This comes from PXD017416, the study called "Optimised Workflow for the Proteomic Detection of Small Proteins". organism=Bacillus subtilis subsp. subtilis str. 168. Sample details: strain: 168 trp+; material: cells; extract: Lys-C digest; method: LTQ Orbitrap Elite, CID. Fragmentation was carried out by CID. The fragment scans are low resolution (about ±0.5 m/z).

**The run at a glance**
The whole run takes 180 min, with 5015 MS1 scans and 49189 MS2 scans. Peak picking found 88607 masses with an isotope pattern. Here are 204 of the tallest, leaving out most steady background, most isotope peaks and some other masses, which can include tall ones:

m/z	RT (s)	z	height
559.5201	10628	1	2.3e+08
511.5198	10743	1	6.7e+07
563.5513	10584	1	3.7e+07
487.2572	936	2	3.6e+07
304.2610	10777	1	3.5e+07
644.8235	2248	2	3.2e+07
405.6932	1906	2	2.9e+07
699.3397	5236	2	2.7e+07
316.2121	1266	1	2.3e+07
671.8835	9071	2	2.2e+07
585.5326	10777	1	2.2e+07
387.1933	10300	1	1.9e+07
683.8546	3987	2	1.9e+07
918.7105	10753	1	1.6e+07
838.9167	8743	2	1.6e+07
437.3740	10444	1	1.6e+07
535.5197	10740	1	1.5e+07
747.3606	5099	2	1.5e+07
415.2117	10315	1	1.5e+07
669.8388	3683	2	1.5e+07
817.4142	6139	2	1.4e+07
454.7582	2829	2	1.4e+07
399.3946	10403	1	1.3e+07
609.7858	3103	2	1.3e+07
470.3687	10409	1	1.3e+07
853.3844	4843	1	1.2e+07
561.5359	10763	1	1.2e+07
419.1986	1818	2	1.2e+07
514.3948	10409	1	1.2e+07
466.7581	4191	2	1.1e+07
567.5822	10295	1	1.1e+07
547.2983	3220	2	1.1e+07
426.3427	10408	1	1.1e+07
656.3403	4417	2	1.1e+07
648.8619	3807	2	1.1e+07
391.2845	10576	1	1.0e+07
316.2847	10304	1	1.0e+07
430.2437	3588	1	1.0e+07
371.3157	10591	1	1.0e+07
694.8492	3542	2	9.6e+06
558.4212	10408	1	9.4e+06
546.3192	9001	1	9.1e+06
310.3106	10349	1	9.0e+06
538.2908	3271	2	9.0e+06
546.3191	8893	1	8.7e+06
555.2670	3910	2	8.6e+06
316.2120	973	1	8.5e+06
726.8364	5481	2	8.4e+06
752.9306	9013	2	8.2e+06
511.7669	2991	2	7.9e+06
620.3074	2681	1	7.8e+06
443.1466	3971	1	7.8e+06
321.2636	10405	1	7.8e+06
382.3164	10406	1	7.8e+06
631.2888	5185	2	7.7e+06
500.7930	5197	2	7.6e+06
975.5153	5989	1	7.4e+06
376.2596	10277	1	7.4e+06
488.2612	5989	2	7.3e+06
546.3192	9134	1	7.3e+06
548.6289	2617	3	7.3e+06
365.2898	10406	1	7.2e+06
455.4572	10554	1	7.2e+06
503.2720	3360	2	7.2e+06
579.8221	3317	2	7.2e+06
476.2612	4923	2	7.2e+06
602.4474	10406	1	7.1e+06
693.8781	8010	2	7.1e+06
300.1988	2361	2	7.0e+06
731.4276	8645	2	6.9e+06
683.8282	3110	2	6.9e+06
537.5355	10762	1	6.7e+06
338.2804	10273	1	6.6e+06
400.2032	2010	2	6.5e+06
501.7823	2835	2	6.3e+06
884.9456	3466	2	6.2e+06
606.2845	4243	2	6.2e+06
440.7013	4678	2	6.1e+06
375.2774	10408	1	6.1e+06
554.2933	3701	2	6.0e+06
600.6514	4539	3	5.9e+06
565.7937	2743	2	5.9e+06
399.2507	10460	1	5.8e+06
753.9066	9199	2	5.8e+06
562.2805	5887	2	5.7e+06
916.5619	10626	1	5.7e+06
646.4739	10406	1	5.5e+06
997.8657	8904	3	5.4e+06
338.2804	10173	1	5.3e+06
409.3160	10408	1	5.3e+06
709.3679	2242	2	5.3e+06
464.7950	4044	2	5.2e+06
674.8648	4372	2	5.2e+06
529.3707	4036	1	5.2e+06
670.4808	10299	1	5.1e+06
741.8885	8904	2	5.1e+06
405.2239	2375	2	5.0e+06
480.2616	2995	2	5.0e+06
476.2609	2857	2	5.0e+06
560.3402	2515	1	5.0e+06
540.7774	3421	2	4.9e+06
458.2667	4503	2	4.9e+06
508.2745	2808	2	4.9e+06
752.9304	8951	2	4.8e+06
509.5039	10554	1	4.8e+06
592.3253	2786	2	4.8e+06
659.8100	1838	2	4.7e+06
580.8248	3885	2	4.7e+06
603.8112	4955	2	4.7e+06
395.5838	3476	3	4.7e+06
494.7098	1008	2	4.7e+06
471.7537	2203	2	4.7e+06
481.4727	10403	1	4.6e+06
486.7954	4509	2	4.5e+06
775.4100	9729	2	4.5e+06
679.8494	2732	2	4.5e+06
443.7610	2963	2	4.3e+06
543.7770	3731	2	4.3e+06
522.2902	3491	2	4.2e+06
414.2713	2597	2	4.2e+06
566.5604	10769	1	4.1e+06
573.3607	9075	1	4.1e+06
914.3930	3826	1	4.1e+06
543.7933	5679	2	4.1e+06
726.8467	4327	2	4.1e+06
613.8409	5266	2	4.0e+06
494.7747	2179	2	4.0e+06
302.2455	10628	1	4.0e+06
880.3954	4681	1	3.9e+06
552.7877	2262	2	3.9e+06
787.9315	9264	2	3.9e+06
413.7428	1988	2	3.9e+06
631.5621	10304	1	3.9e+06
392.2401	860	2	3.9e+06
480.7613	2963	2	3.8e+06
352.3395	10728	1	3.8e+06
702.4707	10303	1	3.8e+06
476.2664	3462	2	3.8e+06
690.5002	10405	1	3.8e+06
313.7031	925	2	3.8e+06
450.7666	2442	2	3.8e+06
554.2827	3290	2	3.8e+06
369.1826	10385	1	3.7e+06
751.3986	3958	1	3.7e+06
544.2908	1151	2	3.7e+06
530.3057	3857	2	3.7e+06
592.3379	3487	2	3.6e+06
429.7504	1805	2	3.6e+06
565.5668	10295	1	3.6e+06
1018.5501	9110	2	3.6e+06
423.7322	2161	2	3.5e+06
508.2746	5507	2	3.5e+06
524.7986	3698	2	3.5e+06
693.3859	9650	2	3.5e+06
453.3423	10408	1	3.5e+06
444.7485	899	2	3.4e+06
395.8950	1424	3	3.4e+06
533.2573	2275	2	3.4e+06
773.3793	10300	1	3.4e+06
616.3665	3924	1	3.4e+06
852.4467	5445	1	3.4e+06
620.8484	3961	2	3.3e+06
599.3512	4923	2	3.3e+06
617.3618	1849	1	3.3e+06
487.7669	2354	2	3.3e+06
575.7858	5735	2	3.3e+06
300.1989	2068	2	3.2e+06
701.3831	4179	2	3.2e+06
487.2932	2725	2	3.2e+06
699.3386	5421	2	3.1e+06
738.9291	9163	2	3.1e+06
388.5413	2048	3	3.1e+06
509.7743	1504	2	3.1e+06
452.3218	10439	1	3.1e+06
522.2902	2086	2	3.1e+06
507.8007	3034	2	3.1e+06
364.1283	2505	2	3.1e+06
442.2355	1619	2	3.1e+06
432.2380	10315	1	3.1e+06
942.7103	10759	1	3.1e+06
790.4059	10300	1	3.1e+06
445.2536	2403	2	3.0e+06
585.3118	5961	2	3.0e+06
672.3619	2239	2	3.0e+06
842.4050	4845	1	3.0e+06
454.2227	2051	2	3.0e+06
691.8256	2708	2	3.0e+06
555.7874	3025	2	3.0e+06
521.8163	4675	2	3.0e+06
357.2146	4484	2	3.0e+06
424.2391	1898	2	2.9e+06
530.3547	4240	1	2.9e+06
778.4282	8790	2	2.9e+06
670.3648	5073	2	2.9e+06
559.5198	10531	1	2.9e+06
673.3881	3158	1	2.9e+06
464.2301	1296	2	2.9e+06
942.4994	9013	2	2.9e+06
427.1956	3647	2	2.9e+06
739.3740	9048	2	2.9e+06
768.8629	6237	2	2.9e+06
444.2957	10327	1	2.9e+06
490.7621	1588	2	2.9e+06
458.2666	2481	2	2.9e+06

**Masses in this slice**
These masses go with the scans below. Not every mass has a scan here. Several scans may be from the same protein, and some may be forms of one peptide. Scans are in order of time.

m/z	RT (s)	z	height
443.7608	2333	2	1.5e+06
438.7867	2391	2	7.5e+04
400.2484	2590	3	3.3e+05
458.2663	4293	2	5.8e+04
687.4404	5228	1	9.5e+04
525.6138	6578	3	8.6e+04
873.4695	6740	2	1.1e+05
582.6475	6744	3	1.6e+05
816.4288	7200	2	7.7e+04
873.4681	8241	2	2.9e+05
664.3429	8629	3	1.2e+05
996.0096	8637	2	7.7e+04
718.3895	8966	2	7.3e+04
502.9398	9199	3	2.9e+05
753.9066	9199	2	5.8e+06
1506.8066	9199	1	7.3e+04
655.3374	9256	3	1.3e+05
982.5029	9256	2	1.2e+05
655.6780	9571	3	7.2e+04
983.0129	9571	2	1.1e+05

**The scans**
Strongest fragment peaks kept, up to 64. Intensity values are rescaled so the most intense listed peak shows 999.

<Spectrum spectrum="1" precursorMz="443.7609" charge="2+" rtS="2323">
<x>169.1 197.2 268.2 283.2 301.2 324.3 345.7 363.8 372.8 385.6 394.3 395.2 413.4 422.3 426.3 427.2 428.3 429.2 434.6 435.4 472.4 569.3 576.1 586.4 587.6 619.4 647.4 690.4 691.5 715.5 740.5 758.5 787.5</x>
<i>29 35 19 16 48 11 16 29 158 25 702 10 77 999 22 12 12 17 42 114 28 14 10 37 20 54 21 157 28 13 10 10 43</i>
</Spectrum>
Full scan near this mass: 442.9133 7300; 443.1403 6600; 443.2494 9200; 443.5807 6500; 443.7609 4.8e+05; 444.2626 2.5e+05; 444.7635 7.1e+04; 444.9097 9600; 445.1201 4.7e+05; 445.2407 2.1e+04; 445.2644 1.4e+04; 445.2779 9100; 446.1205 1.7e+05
Peptide candidates: {"VPAFK[Carbamyl]PGK": "80%"}
Explained peaks:
169.1  a2
197.2  b2
268.2  b3
301.2  y3
394.3  y7++
472.4  y4
586.4  b5
619.4  y5
690.4  y6
691.5  y6 iso1
787.5  y7

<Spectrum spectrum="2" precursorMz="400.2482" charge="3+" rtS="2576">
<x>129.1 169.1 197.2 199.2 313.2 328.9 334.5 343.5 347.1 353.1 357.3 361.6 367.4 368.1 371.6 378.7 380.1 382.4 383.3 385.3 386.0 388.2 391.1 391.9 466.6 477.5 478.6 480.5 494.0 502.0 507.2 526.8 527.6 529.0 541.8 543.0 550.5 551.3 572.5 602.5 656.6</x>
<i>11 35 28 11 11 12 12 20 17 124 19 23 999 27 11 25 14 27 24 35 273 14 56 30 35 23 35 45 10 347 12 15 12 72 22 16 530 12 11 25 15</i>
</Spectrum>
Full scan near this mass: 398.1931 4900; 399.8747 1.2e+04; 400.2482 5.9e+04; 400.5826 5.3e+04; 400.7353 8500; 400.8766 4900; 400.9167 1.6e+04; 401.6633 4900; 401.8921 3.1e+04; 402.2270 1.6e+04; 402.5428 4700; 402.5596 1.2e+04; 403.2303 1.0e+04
Peptide candidates: {"VPAFKPGK[Carbamyl]ALK": "70%"}
Explained peaks:
169.1  a2
197.2  b2
367.4  y10+++
466.6  y8++
502.0  y9++
550.5  y10++

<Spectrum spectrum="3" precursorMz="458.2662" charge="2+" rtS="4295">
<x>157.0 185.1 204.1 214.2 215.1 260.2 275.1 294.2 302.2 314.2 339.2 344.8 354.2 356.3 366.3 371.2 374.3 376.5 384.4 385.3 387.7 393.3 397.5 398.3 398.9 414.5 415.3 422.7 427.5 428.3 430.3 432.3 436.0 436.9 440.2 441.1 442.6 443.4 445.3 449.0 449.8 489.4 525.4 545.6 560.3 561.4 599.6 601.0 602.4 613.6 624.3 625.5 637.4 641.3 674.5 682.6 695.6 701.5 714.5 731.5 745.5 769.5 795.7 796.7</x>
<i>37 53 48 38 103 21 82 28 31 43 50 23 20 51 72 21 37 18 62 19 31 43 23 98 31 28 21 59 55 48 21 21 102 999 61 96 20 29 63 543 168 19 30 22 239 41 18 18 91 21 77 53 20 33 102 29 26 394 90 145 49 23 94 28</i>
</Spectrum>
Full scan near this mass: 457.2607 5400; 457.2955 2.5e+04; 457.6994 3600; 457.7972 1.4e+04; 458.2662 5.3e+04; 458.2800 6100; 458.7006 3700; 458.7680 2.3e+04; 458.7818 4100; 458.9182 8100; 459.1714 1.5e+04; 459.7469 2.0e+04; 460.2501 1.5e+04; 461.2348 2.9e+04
Peptide candidates: {"ALK[Carbamyl]DAVAGK": "90%"}
Explained peaks:
185.1  b2
204.1  y2
275.1  y3
339.2  b3-NH3
356.3  b3
366.3  y7++
374.3  y4
445.3  y5
449.0  precursor-H2O++
525.4  b5-NH3
560.3  y6
561.4  y6 iso1
624.3  b6-NH3
641.3  b6
714.5  y7-NH3
731.5  y7
769.5  b8

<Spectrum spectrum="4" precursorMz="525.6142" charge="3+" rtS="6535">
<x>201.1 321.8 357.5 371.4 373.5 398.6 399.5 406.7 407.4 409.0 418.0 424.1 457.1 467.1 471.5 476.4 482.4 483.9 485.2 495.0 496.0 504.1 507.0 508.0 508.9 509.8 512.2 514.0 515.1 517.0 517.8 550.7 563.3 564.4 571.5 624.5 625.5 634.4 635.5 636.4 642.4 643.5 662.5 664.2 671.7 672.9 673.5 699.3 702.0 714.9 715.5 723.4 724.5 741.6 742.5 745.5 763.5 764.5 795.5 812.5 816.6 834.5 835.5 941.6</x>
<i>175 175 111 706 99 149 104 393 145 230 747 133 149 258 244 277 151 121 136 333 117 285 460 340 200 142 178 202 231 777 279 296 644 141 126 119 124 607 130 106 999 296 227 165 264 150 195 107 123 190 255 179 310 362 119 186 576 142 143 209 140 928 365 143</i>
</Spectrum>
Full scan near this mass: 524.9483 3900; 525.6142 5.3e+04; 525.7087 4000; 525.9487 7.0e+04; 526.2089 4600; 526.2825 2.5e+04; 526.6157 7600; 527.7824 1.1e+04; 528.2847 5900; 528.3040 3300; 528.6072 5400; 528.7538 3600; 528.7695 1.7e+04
Peptide candidates: {"TELINAVAEASELSK": "99%"}
Explained peaks:
371.4  b7++
406.7  b8++
418.0  y8++
471.5  b9++
476.4  y4
507.0  b10++
563.3  y5
564.4  y5 iso1
571.5  b5
624.5  b6-H2O
634.4  y6
635.5  y6 iso1
642.4  b6
643.5  b6 iso1
671.7  b13++
714.9  b14++
741.6  b7
742.5  b7 iso1
763.5  y7
764.5  y7 iso1
812.5  b8
834.5  y8
835.5  y8 iso1
941.6  b9

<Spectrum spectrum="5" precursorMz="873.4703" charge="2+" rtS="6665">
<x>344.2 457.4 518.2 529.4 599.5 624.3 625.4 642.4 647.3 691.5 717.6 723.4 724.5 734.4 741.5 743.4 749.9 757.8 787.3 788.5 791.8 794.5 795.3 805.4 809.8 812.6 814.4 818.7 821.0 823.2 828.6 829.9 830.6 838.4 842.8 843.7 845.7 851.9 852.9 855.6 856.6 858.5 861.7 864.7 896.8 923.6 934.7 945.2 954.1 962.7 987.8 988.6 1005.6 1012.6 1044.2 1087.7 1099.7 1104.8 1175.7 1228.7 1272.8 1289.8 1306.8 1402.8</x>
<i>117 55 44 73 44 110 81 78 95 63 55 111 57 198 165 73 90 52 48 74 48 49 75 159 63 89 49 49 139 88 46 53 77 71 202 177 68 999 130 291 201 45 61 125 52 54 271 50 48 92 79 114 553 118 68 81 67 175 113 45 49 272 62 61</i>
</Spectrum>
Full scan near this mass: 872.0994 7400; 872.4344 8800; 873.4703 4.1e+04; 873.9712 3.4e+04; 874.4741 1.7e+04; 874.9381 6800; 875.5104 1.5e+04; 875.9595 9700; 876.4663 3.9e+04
Against scan 4, the neutral mass is about 171.11 Da heavier. Recurring here: that scan's b6, b7 and b8. Moved by the same mass: scan 4's y4 to 647.3 (y5 here), y5 to 734.4 (y6 here), y6 to 805.4 (y7 here), y7 to 934.7 (y8 here), y8 to 1005.6 (y9 here).
Peptide candidates: {"TELINAVAEASELSK[Carbamyl]K": "90%"}
Explained peaks:
344.2  b3
457.4  b4
624.3  b6-H2O
642.4  b6
647.3  y5
723.4  b7-H2O
734.4  y6
741.5  b7
788.5  y7-NH3
794.5  b8-H2O
805.4  y7
812.6  b8
823.2  y15++
864.7  precursor-H2O++
923.6  b9-H2O
934.7  y8
988.6  y9-NH3
1005.6  y9
1012.6  b10
1099.7  b11
1175.7  y11
1228.7  b12
1289.8  y12
1402.8  y13

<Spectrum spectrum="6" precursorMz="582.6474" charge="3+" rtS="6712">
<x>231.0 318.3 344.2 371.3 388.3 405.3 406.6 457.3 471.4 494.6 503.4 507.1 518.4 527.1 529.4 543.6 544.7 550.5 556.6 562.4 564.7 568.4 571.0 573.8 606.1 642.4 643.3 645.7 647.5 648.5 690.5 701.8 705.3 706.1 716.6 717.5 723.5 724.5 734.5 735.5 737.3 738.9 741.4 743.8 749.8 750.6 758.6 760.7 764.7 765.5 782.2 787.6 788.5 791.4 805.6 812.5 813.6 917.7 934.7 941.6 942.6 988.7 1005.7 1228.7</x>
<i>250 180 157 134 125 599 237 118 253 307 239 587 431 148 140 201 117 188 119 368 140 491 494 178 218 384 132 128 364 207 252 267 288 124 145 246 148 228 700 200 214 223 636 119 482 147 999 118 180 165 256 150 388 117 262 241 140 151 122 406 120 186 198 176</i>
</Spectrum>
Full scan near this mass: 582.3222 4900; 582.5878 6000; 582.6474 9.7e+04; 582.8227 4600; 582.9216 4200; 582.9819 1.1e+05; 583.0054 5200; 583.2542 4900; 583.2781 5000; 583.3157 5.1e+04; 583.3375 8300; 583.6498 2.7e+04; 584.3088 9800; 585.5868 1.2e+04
The same neutral mass as scan 5, in a different charge state. Shared peaks include that scan's b6, b7, b8, b12, y5, y6, y7 and y9.
Peptide candidates: {"TELINAVAEASELSK[Carbamyl]K": "90%"}
Explained peaks:
231.0  b2
318.3  y2
344.2  b3
405.3  y3
457.3  b4
471.4  b9++
503.4  y9++
507.1  b10++
518.4  y4
550.5  b11++
642.4  b6
643.3  b6 iso1
645.7  y12++
647.5  y5
701.8  y13++
723.5  b7-H2O
724.5  b7-NH3
734.5  y6
735.5  y6 iso1
741.4  b7
758.6  y14++
788.5  y7-NH3
805.6  y7
812.5  b8
813.6  b8 iso1
941.6  b9
942.6  b9 iso1
1005.7  y9
1228.7  b12

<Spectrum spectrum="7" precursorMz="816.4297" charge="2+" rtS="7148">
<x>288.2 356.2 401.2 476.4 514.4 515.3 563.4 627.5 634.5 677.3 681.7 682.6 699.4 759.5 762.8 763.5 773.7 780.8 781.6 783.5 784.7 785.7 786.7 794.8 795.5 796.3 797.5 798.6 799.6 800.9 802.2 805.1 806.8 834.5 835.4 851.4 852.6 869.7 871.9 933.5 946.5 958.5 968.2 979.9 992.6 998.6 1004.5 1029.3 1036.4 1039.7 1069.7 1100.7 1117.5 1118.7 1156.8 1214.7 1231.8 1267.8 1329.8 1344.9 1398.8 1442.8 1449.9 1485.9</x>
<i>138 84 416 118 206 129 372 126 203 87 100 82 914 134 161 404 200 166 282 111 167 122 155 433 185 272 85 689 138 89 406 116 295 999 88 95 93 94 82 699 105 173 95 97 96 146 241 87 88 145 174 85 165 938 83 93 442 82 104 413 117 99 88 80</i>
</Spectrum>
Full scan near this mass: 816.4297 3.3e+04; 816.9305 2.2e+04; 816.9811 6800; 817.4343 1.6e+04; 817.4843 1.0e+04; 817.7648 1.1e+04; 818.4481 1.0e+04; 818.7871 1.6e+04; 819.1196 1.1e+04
Compared with scan 4, the neutral mass is about 57.02 Da heavier. Recurring here: scan 4's y4, y5, y6, y7 and y8. Shifted by that mass: scan 4's b6 to 699.4, b7 to 798.6, b9 to 998.6.
Peptide candidates: {"[Carbamidomethyl]-TELINAVAEASELSK": "70%"}
Explained peaks:
288.2  b2
401.2  b3
476.4  y4
514.4  b4
563.4  y5
634.5  y6
699.4  b6
763.5  y7
781.6  b7-NH3
798.6  b7
799.6  b7 iso1
834.5  y8
835.4  y8 iso1
933.5  y9
998.6  b9
1004.5  y10
1069.7  b10
1118.7  y11
1156.8  b11
1214.7  y12-NH3
1231.8  y12
1267.8  b12-H2O
1344.9  y13
1398.8  b13
1485.9  b14

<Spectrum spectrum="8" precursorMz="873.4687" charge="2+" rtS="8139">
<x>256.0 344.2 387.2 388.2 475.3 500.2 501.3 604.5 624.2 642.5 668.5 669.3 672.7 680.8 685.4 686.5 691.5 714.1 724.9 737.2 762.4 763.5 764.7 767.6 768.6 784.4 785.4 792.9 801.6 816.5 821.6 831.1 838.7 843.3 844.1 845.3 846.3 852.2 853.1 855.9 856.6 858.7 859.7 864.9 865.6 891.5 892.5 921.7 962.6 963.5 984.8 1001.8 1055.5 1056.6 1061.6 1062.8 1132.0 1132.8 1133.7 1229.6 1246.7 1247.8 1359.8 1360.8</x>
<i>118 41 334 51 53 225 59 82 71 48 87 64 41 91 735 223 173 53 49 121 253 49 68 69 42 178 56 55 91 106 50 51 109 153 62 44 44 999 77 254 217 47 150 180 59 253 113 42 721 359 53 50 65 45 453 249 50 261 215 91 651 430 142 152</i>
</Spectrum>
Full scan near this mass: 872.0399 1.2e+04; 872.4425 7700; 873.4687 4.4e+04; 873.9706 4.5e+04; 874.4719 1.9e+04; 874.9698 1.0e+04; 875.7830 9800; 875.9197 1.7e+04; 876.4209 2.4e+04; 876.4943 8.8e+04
Peptide candidates: {"[Carbamyl]-TELINAVAEASELSKK": "90%"}
Explained peaks:
256.0  b2-H2O
344.2  y3-H2O
387.2  b3
388.2  b3 iso1
475.3  y4
500.2  b4
501.3  b4 iso1
604.5  y5
668.5  b6-NH3
685.4  b6
686.5  b6 iso1
691.5  y6
737.2  y14++
762.4  y7
763.5  y7 iso1
784.4  b7
785.4  b7 iso1
801.6  y15++
891.5  y8
892.5  y8 iso1
962.6  y9
963.5  y9 iso1
1055.5  b10
1056.6  b10 iso1
1061.6  y10
1062.8  y10 iso1
1132.8  y11
1133.7  y11 iso1
1229.6  y12-NH3
1246.7  y12
1247.8  y12 iso1
1359.8  y13

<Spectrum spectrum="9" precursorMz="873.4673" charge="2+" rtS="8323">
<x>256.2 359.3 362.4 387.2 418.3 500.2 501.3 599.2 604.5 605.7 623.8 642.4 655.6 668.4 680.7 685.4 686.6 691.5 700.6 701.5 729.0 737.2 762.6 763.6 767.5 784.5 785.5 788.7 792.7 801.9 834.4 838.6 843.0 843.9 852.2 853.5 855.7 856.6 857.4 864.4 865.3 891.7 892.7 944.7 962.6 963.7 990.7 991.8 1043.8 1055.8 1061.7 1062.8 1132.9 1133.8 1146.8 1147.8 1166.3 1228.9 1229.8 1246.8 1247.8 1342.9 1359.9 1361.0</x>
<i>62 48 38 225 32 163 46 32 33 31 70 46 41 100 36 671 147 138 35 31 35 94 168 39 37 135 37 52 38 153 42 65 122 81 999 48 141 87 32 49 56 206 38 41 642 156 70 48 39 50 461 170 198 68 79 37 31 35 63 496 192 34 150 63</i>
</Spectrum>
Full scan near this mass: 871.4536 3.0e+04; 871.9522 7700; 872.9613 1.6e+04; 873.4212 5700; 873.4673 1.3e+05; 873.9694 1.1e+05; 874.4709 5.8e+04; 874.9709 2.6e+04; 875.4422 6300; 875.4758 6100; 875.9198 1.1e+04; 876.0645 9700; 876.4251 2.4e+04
The same precursor as scan 8, but 3 min later. The peaks in common include scan 8's y8, y9, y10, y11, y12, y13, y14++ and y15++.
Peptide candidates: {"[Carbamyl]-TELINAVAEASELSKK": "90%"}
Explained peaks:
256.2  b2-H2O
359.3  a3
362.4  y3
387.2  b3
500.2  b4
501.3  b4 iso1
604.5  y5
668.4  b6-NH3
680.7  y13++
685.4  b6
686.6  b6 iso1
691.5  y6
737.2  y14++
762.6  y7
763.6  y7 iso1
767.5  b7-NH3
784.5  b7
785.5  b7 iso1
801.9  y15++
838.6  b8-NH3
855.7  b8
856.6  b8 iso1
891.7  y8
892.7  y8 iso1
944.7  y9-H2O
962.6  y9
963.7  y9 iso1
1055.8  b10
1061.7  y10
1062.8  y10 iso1
1132.9  y11
1133.8  y11 iso1
1228.9  y12-H2O
1229.8  y12-NH3
1246.8  y12
1247.8  y12 iso1
1342.9  y13-NH3
1359.9  y13
1361.0  y13 iso1

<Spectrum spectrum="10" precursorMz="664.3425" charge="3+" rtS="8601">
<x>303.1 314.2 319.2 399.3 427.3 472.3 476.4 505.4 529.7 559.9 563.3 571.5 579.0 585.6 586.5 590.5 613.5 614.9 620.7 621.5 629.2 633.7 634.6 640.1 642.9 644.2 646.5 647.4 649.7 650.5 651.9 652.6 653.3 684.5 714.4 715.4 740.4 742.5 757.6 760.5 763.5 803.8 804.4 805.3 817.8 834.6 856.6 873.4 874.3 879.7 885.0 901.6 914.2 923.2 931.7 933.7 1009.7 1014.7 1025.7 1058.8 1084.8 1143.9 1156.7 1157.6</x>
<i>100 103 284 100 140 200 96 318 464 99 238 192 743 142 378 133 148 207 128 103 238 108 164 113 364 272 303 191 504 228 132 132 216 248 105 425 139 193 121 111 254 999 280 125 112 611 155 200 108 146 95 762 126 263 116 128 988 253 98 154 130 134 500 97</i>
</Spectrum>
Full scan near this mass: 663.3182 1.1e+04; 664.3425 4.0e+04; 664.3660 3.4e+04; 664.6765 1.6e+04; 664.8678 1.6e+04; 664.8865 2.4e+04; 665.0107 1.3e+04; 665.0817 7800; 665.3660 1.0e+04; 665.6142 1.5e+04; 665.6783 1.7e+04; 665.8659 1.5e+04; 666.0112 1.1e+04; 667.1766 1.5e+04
Relative to scan 4, this peptide measures about 416.18 Da heavier. Recurring here: scan 4's y4, y5, y6, y7 and y8. Shifted by that mass, divided by the ion's charge: that scan's b6 to 1058.8 (b9 here), b8++ to 614.9 (b11++ here), b13++ to 879.7 (b16++ here), b14++ to 923.2 (b17++ here).
Peptide candidates: {"[Carbamyl]-MNKTELINAVAEASELSK": "75%", "MNK[Carbamyl]TELINAVAEASELSK": "15%"}
Explained peaks (first sequence):
399.3  b3-H2O
476.4  y4
529.7  b9++
559.9  y11++
563.3  y5
614.9  b11++
634.6  y6
742.5  b6-H2O
760.5  b6
763.5  y7
834.6  y8
873.4  b7
874.3  b7 iso1
879.7  b16++
914.2  b17-H2O++
923.2  b17++
933.7  y9
1058.8  b9

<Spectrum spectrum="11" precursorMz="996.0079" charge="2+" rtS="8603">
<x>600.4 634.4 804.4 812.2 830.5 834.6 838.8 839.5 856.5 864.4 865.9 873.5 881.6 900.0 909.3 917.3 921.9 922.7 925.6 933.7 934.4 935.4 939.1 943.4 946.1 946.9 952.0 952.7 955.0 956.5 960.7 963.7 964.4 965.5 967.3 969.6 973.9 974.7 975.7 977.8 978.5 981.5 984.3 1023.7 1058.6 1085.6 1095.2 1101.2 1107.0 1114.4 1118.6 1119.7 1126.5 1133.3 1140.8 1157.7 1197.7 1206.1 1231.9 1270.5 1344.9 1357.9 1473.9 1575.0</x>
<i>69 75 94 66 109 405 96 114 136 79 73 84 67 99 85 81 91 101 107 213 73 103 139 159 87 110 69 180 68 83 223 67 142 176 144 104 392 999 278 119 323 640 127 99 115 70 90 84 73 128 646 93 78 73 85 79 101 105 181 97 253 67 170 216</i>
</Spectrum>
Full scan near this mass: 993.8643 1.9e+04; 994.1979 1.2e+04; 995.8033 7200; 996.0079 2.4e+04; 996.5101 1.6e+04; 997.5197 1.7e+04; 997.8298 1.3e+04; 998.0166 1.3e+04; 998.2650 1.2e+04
Compared with scan 4, the neutral mass is about 416.18 Da heavier. Shared peaks include that scan's y6 and y8. Shifted by that mass: that scan's b6 to 1058.6 (b9 here), b7 to 1157.7 (b10 here), b9 to 1357.9 (b12 here).
Peptide candidates: {"[Carbamyl]-MNKTELINAVAEASELSK": "80%"}
Explained peaks:
634.4  y6
834.6  y8
856.5  b7-NH3
873.5  b7
909.3  y17++
933.7  y9
969.6  b8-H2O
1058.6  b9
1118.6  y11
1119.7  y11 iso1
1140.8  b10-NH3
1157.7  b10
1231.9  y12
1344.9  y13
1357.9  b12
1473.9  y14
1575.0  y15

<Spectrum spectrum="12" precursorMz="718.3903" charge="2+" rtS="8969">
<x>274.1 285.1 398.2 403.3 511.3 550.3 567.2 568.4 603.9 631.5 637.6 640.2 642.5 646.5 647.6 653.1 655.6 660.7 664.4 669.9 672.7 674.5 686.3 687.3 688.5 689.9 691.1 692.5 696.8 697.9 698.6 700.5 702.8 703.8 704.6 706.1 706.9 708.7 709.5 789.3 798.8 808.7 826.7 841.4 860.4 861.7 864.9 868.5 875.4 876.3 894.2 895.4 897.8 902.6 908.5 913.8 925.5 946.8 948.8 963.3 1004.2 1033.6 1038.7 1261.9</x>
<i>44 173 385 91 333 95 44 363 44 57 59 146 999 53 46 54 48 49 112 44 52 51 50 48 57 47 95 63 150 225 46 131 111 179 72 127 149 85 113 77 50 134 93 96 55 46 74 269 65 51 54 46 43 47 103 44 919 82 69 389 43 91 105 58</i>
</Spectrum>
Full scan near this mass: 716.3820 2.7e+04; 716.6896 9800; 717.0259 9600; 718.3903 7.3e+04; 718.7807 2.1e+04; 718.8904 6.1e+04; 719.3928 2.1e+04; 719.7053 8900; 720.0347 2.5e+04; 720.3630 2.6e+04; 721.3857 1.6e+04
Peptide candidates: {"[Carbamyl]-IQLIGFGNFEVR": "90%"}
Explained peaks:
274.1  y2
285.1  b2
398.2  b3
403.3  y3
511.3  b4
550.3  y4
568.4  b5
640.2  y11++
646.5  y5-H2O
664.4  y5
698.6  b6-NH3
709.5  precursor-H2O++
868.5  y7
908.5  y8-NH3
925.5  y8
1033.6  b9
1038.7  y9

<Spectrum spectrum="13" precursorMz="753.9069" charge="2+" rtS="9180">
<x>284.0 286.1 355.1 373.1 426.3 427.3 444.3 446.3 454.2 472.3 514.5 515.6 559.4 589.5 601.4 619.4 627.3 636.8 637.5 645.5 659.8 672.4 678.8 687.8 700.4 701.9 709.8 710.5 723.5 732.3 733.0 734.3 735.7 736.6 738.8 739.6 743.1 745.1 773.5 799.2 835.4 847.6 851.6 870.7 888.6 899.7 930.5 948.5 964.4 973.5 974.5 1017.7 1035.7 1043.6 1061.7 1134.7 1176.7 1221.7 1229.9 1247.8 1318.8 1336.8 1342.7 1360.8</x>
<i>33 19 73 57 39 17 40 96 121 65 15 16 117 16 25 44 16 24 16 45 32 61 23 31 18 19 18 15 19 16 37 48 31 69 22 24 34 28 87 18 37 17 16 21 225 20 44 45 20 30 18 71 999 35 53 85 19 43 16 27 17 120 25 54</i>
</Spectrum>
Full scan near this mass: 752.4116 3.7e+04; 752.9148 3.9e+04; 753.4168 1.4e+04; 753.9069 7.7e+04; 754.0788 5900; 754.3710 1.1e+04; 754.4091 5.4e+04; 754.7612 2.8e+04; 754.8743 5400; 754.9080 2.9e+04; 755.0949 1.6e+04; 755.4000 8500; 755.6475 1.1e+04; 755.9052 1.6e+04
Peptide candidates: {"AVDSVFDTILDALK": "99%"}
Explained peaks:
355.1  b4-H2O
373.1  b4
444.3  a5
446.3  y4
454.2  b5-H2O
472.3  b5
559.4  y5
601.4  b6-H2O
619.4  b6
672.4  y6
734.3  b7
745.1  precursor-H2O++
773.5  y7
835.4  b8
870.7  y8-H2O
888.6  y8
930.5  b9-H2O
948.5  b9
1017.7  y9-H2O
1035.7  y9
1043.6  b10-H2O
1061.7  b10
1134.7  y10
1221.7  y11
1336.8  y12
1342.7  b13-H2O
1360.8  b13

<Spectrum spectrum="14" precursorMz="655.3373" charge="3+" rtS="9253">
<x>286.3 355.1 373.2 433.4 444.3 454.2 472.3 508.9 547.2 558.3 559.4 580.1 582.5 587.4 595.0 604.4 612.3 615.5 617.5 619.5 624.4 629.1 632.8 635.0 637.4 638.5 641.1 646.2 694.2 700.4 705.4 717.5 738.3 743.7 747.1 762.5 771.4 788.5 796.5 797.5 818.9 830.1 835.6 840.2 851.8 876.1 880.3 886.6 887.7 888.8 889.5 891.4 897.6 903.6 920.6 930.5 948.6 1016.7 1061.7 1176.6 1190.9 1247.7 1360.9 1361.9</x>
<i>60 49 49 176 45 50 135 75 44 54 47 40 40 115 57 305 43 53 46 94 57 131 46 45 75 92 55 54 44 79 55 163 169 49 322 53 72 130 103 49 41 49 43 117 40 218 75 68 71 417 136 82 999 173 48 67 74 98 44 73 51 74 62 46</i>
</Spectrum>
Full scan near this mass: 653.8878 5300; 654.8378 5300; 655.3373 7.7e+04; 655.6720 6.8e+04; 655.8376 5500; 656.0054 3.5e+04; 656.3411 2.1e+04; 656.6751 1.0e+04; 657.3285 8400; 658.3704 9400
Compared with scan 13, the neutral mass is about 457.19 Da heavier. Recurring here: scan 13's b4, b5, b6, b8, b9, b10 and b13. Shifted by that mass: scan 13's y4 to 903.6 (y8 here), y5 to 1016.7 (y9 here).
Peptide candidates: {"AVDSVFDTILDALK[Carbamyl]NGDK": "90%"}
Explained peaks:
286.3  b3
373.2  b4
433.4  y4
472.3  b5
508.9  y9++
587.4  y5-NH3
604.4  y5
619.5  b6
624.4  b12++
717.5  y6
738.3  y13-H2O++ or y13-NH3++
747.1  y13++
788.5  y7
796.5  y14++
835.6  b8
840.2  y15++
886.6  y8-NH3
888.8  y16-H2O++
897.6  y16++
903.6  y8
930.5  b9-H2O
948.6  b9
1016.7  y9
1061.7  b10
1176.6  b11
1247.7  b12
1360.9  b13
1361.9  b13 iso1

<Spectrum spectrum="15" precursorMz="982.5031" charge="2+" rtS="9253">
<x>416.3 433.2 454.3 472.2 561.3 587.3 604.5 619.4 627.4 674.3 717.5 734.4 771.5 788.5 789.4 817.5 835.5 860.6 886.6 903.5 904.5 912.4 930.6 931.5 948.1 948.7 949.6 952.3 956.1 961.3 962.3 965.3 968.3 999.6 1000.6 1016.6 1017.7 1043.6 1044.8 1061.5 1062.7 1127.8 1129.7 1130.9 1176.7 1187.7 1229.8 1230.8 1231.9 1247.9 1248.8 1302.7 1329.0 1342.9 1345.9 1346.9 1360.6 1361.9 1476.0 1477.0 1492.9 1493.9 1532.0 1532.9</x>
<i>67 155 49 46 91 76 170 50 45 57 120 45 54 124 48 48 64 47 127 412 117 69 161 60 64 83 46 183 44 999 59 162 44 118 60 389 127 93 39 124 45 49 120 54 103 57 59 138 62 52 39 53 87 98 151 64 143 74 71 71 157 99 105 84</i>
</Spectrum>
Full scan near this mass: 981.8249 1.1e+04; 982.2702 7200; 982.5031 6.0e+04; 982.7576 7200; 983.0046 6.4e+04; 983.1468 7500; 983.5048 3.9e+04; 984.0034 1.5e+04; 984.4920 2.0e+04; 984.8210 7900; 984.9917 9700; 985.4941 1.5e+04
Same neutral mass as scan 14, in a different charge state and at about the same time. The peaks in common include that scan's b11, b13, y4, y5, y6, y7, y8 and y9.
Peptide candidates: {"AVDSVFDTILDALK[Carbamyl]NGDK": "90%"}
Explained peaks:
416.3  y4-NH3
433.2  y4
454.3  b5-H2O
472.2  b5
587.3  y5-NH3
604.5  y5
619.4  b6
717.5  y6
734.4  b7
771.5  y7-NH3
788.5  y7
789.4  y7 iso1
817.5  b8-H2O
835.5  b8
886.6  y8-NH3
903.5  y8
904.5  y8 iso1
930.6  b9-H2O
931.5  b9-H2O iso1
999.6  y9-NH3
1000.6  y9-NH3 iso1
1016.6  y9
1017.7  y9 iso1
1043.6  b10-H2O
1061.5  b10
1062.7  b10 iso1
1129.7  y10
1130.9  y10 iso1
1176.7  b11
1229.8  b12-H2O
1230.8  y11
1231.9  y11 iso1
1342.9  b13-H2O
1345.9  y12
1346.9  y12 iso1
1360.6  b13
1492.9  y13
1493.9  y13 iso1
1532.0  b14
1532.9  b14 iso1

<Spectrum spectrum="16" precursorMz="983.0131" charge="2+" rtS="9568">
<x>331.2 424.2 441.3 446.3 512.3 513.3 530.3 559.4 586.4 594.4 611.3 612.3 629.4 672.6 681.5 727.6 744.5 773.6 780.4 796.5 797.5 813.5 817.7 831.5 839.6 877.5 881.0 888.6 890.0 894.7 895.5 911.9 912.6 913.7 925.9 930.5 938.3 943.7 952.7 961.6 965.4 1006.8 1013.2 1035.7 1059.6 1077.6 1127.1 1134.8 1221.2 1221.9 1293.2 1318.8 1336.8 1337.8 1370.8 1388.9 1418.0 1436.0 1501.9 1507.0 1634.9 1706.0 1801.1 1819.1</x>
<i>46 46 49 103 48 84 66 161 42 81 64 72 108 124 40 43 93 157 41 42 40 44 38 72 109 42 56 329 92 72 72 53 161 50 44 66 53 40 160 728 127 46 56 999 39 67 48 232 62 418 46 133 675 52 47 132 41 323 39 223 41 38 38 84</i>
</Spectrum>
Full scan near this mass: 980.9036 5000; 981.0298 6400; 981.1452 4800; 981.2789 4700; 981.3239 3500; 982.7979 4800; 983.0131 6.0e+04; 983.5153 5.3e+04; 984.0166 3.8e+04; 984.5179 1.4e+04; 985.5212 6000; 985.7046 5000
Peptide candidates: no confident match

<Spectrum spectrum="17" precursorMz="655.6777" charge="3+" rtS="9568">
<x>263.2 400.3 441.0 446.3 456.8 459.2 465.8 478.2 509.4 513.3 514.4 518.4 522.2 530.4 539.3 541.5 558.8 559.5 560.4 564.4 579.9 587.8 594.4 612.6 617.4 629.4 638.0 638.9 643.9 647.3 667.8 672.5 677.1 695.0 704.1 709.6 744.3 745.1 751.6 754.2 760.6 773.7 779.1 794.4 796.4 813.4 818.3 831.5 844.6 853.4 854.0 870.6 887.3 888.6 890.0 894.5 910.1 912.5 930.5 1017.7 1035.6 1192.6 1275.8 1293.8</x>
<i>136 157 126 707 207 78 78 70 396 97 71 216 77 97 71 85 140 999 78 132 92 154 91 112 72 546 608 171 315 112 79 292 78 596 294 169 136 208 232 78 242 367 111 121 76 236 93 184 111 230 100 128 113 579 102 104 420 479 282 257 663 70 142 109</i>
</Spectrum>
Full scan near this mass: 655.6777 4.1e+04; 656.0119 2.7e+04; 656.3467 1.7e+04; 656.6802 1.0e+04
Compared with scan 13, the neutral mass is about 458.21 Da heavier. The peaks in common include scan 13's y4, y5, y6, y7, y8 and y9. Moved by the same mass: that scan's b4 to 831.5 (b8 here), b5 to 930.5 (b9 here), b7 to 1192.6 (b11 here), b8 to 1293.8 (b12 here).
Peptide candidates: {"DATK[Carbamyl]AVDSVFDTILDALK": "65%", "[Carbamyl]-DATKAVDSVFDTILDALK": "25%"}
Explained peaks (first sequence):
446.3  y4
456.8  b9-H2O++
459.2  b4
465.8  b9++
509.4  y9-H2O++
513.3  b5-NH3
518.4  y9++
530.4  b5
539.3  b10++
541.5  y5-H2O
559.5  y5
560.4  y5 iso1
617.4  y17+++
629.4  b6
647.3  b12++
672.5  y6
695.0  b13-H2O++
704.1  b13++
709.6  y13-H2O++
744.3  b7
745.1  y14-H2O++
751.6  b14-H2O++
754.2  y14++
760.6  b14++
773.7  y7
813.4  b8-H2O
818.3  b15++
831.5  b8
844.6  b16-H2O++
853.4  b16++
870.6  y8-H2O
888.6  y8
890.0  y16++
910.1  b17++
930.5  b9
1017.7  y9-H2O
1035.6  y9
1192.6  b11
1293.8  b12

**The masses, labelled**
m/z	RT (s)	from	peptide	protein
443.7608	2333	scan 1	VPAFK[Carbamyl]PGK (uncertain)	hbs, if the peptide is right
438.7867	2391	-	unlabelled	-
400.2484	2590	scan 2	VPAFKPGK[Carbamyl]ALK (uncertain)	hbs, if the peptide is right
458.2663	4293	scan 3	ALK[Carbamyl]DAVAGK	hbs
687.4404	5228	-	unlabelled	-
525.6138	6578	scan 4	TELINAVAEASELSK	hbs
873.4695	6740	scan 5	TELINAVAEASELSK[Carbamyl]K	hbs
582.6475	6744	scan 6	TELINAVAEASELSK[Carbamyl]K	hbs
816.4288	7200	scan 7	[Carbamidomethyl]-TELINAVAEASELSK (uncertain)	hbs, if the peptide is right
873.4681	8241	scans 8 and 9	[Carbamyl]-TELINAVAEASELSKK	hbs
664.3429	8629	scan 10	[Carbamyl]-MNKTELINAVAEASELSK (site uncertain)	hbs
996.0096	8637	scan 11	[Carbamyl]-MNKTELINAVAEASELSK (uncertain)	hbs, if the peptide is right
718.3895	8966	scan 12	[Carbamyl]-IQLIGFGNFEVR	hbs
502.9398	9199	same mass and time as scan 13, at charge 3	AVDSVFDTILDALK	hbs
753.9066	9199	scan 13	AVDSVFDTILDALK	hbs
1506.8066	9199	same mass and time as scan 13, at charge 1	AVDSVFDTILDALK	hbs
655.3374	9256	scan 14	AVDSVFDTILDALK[Carbamyl]NGDK	hbs
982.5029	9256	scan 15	AVDSVFDTILDALK[Carbamyl]NGDK	hbs
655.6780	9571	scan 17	DATK[Carbamyl]AVDSVFDTILDALK (site uncertain)	hbs
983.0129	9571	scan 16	unlabelled	-

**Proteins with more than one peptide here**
- Scans 3, 4, 5, 6, 8, 9, 10, 12, 13, 14, 15 and 17: 8 peptides of DNA-binding protein HU 1 (hbs, P08821). These scans cover residues 1-53 and 84-92 of its 92 residues. Scans 1, 2, 7 and 11 may belong here too.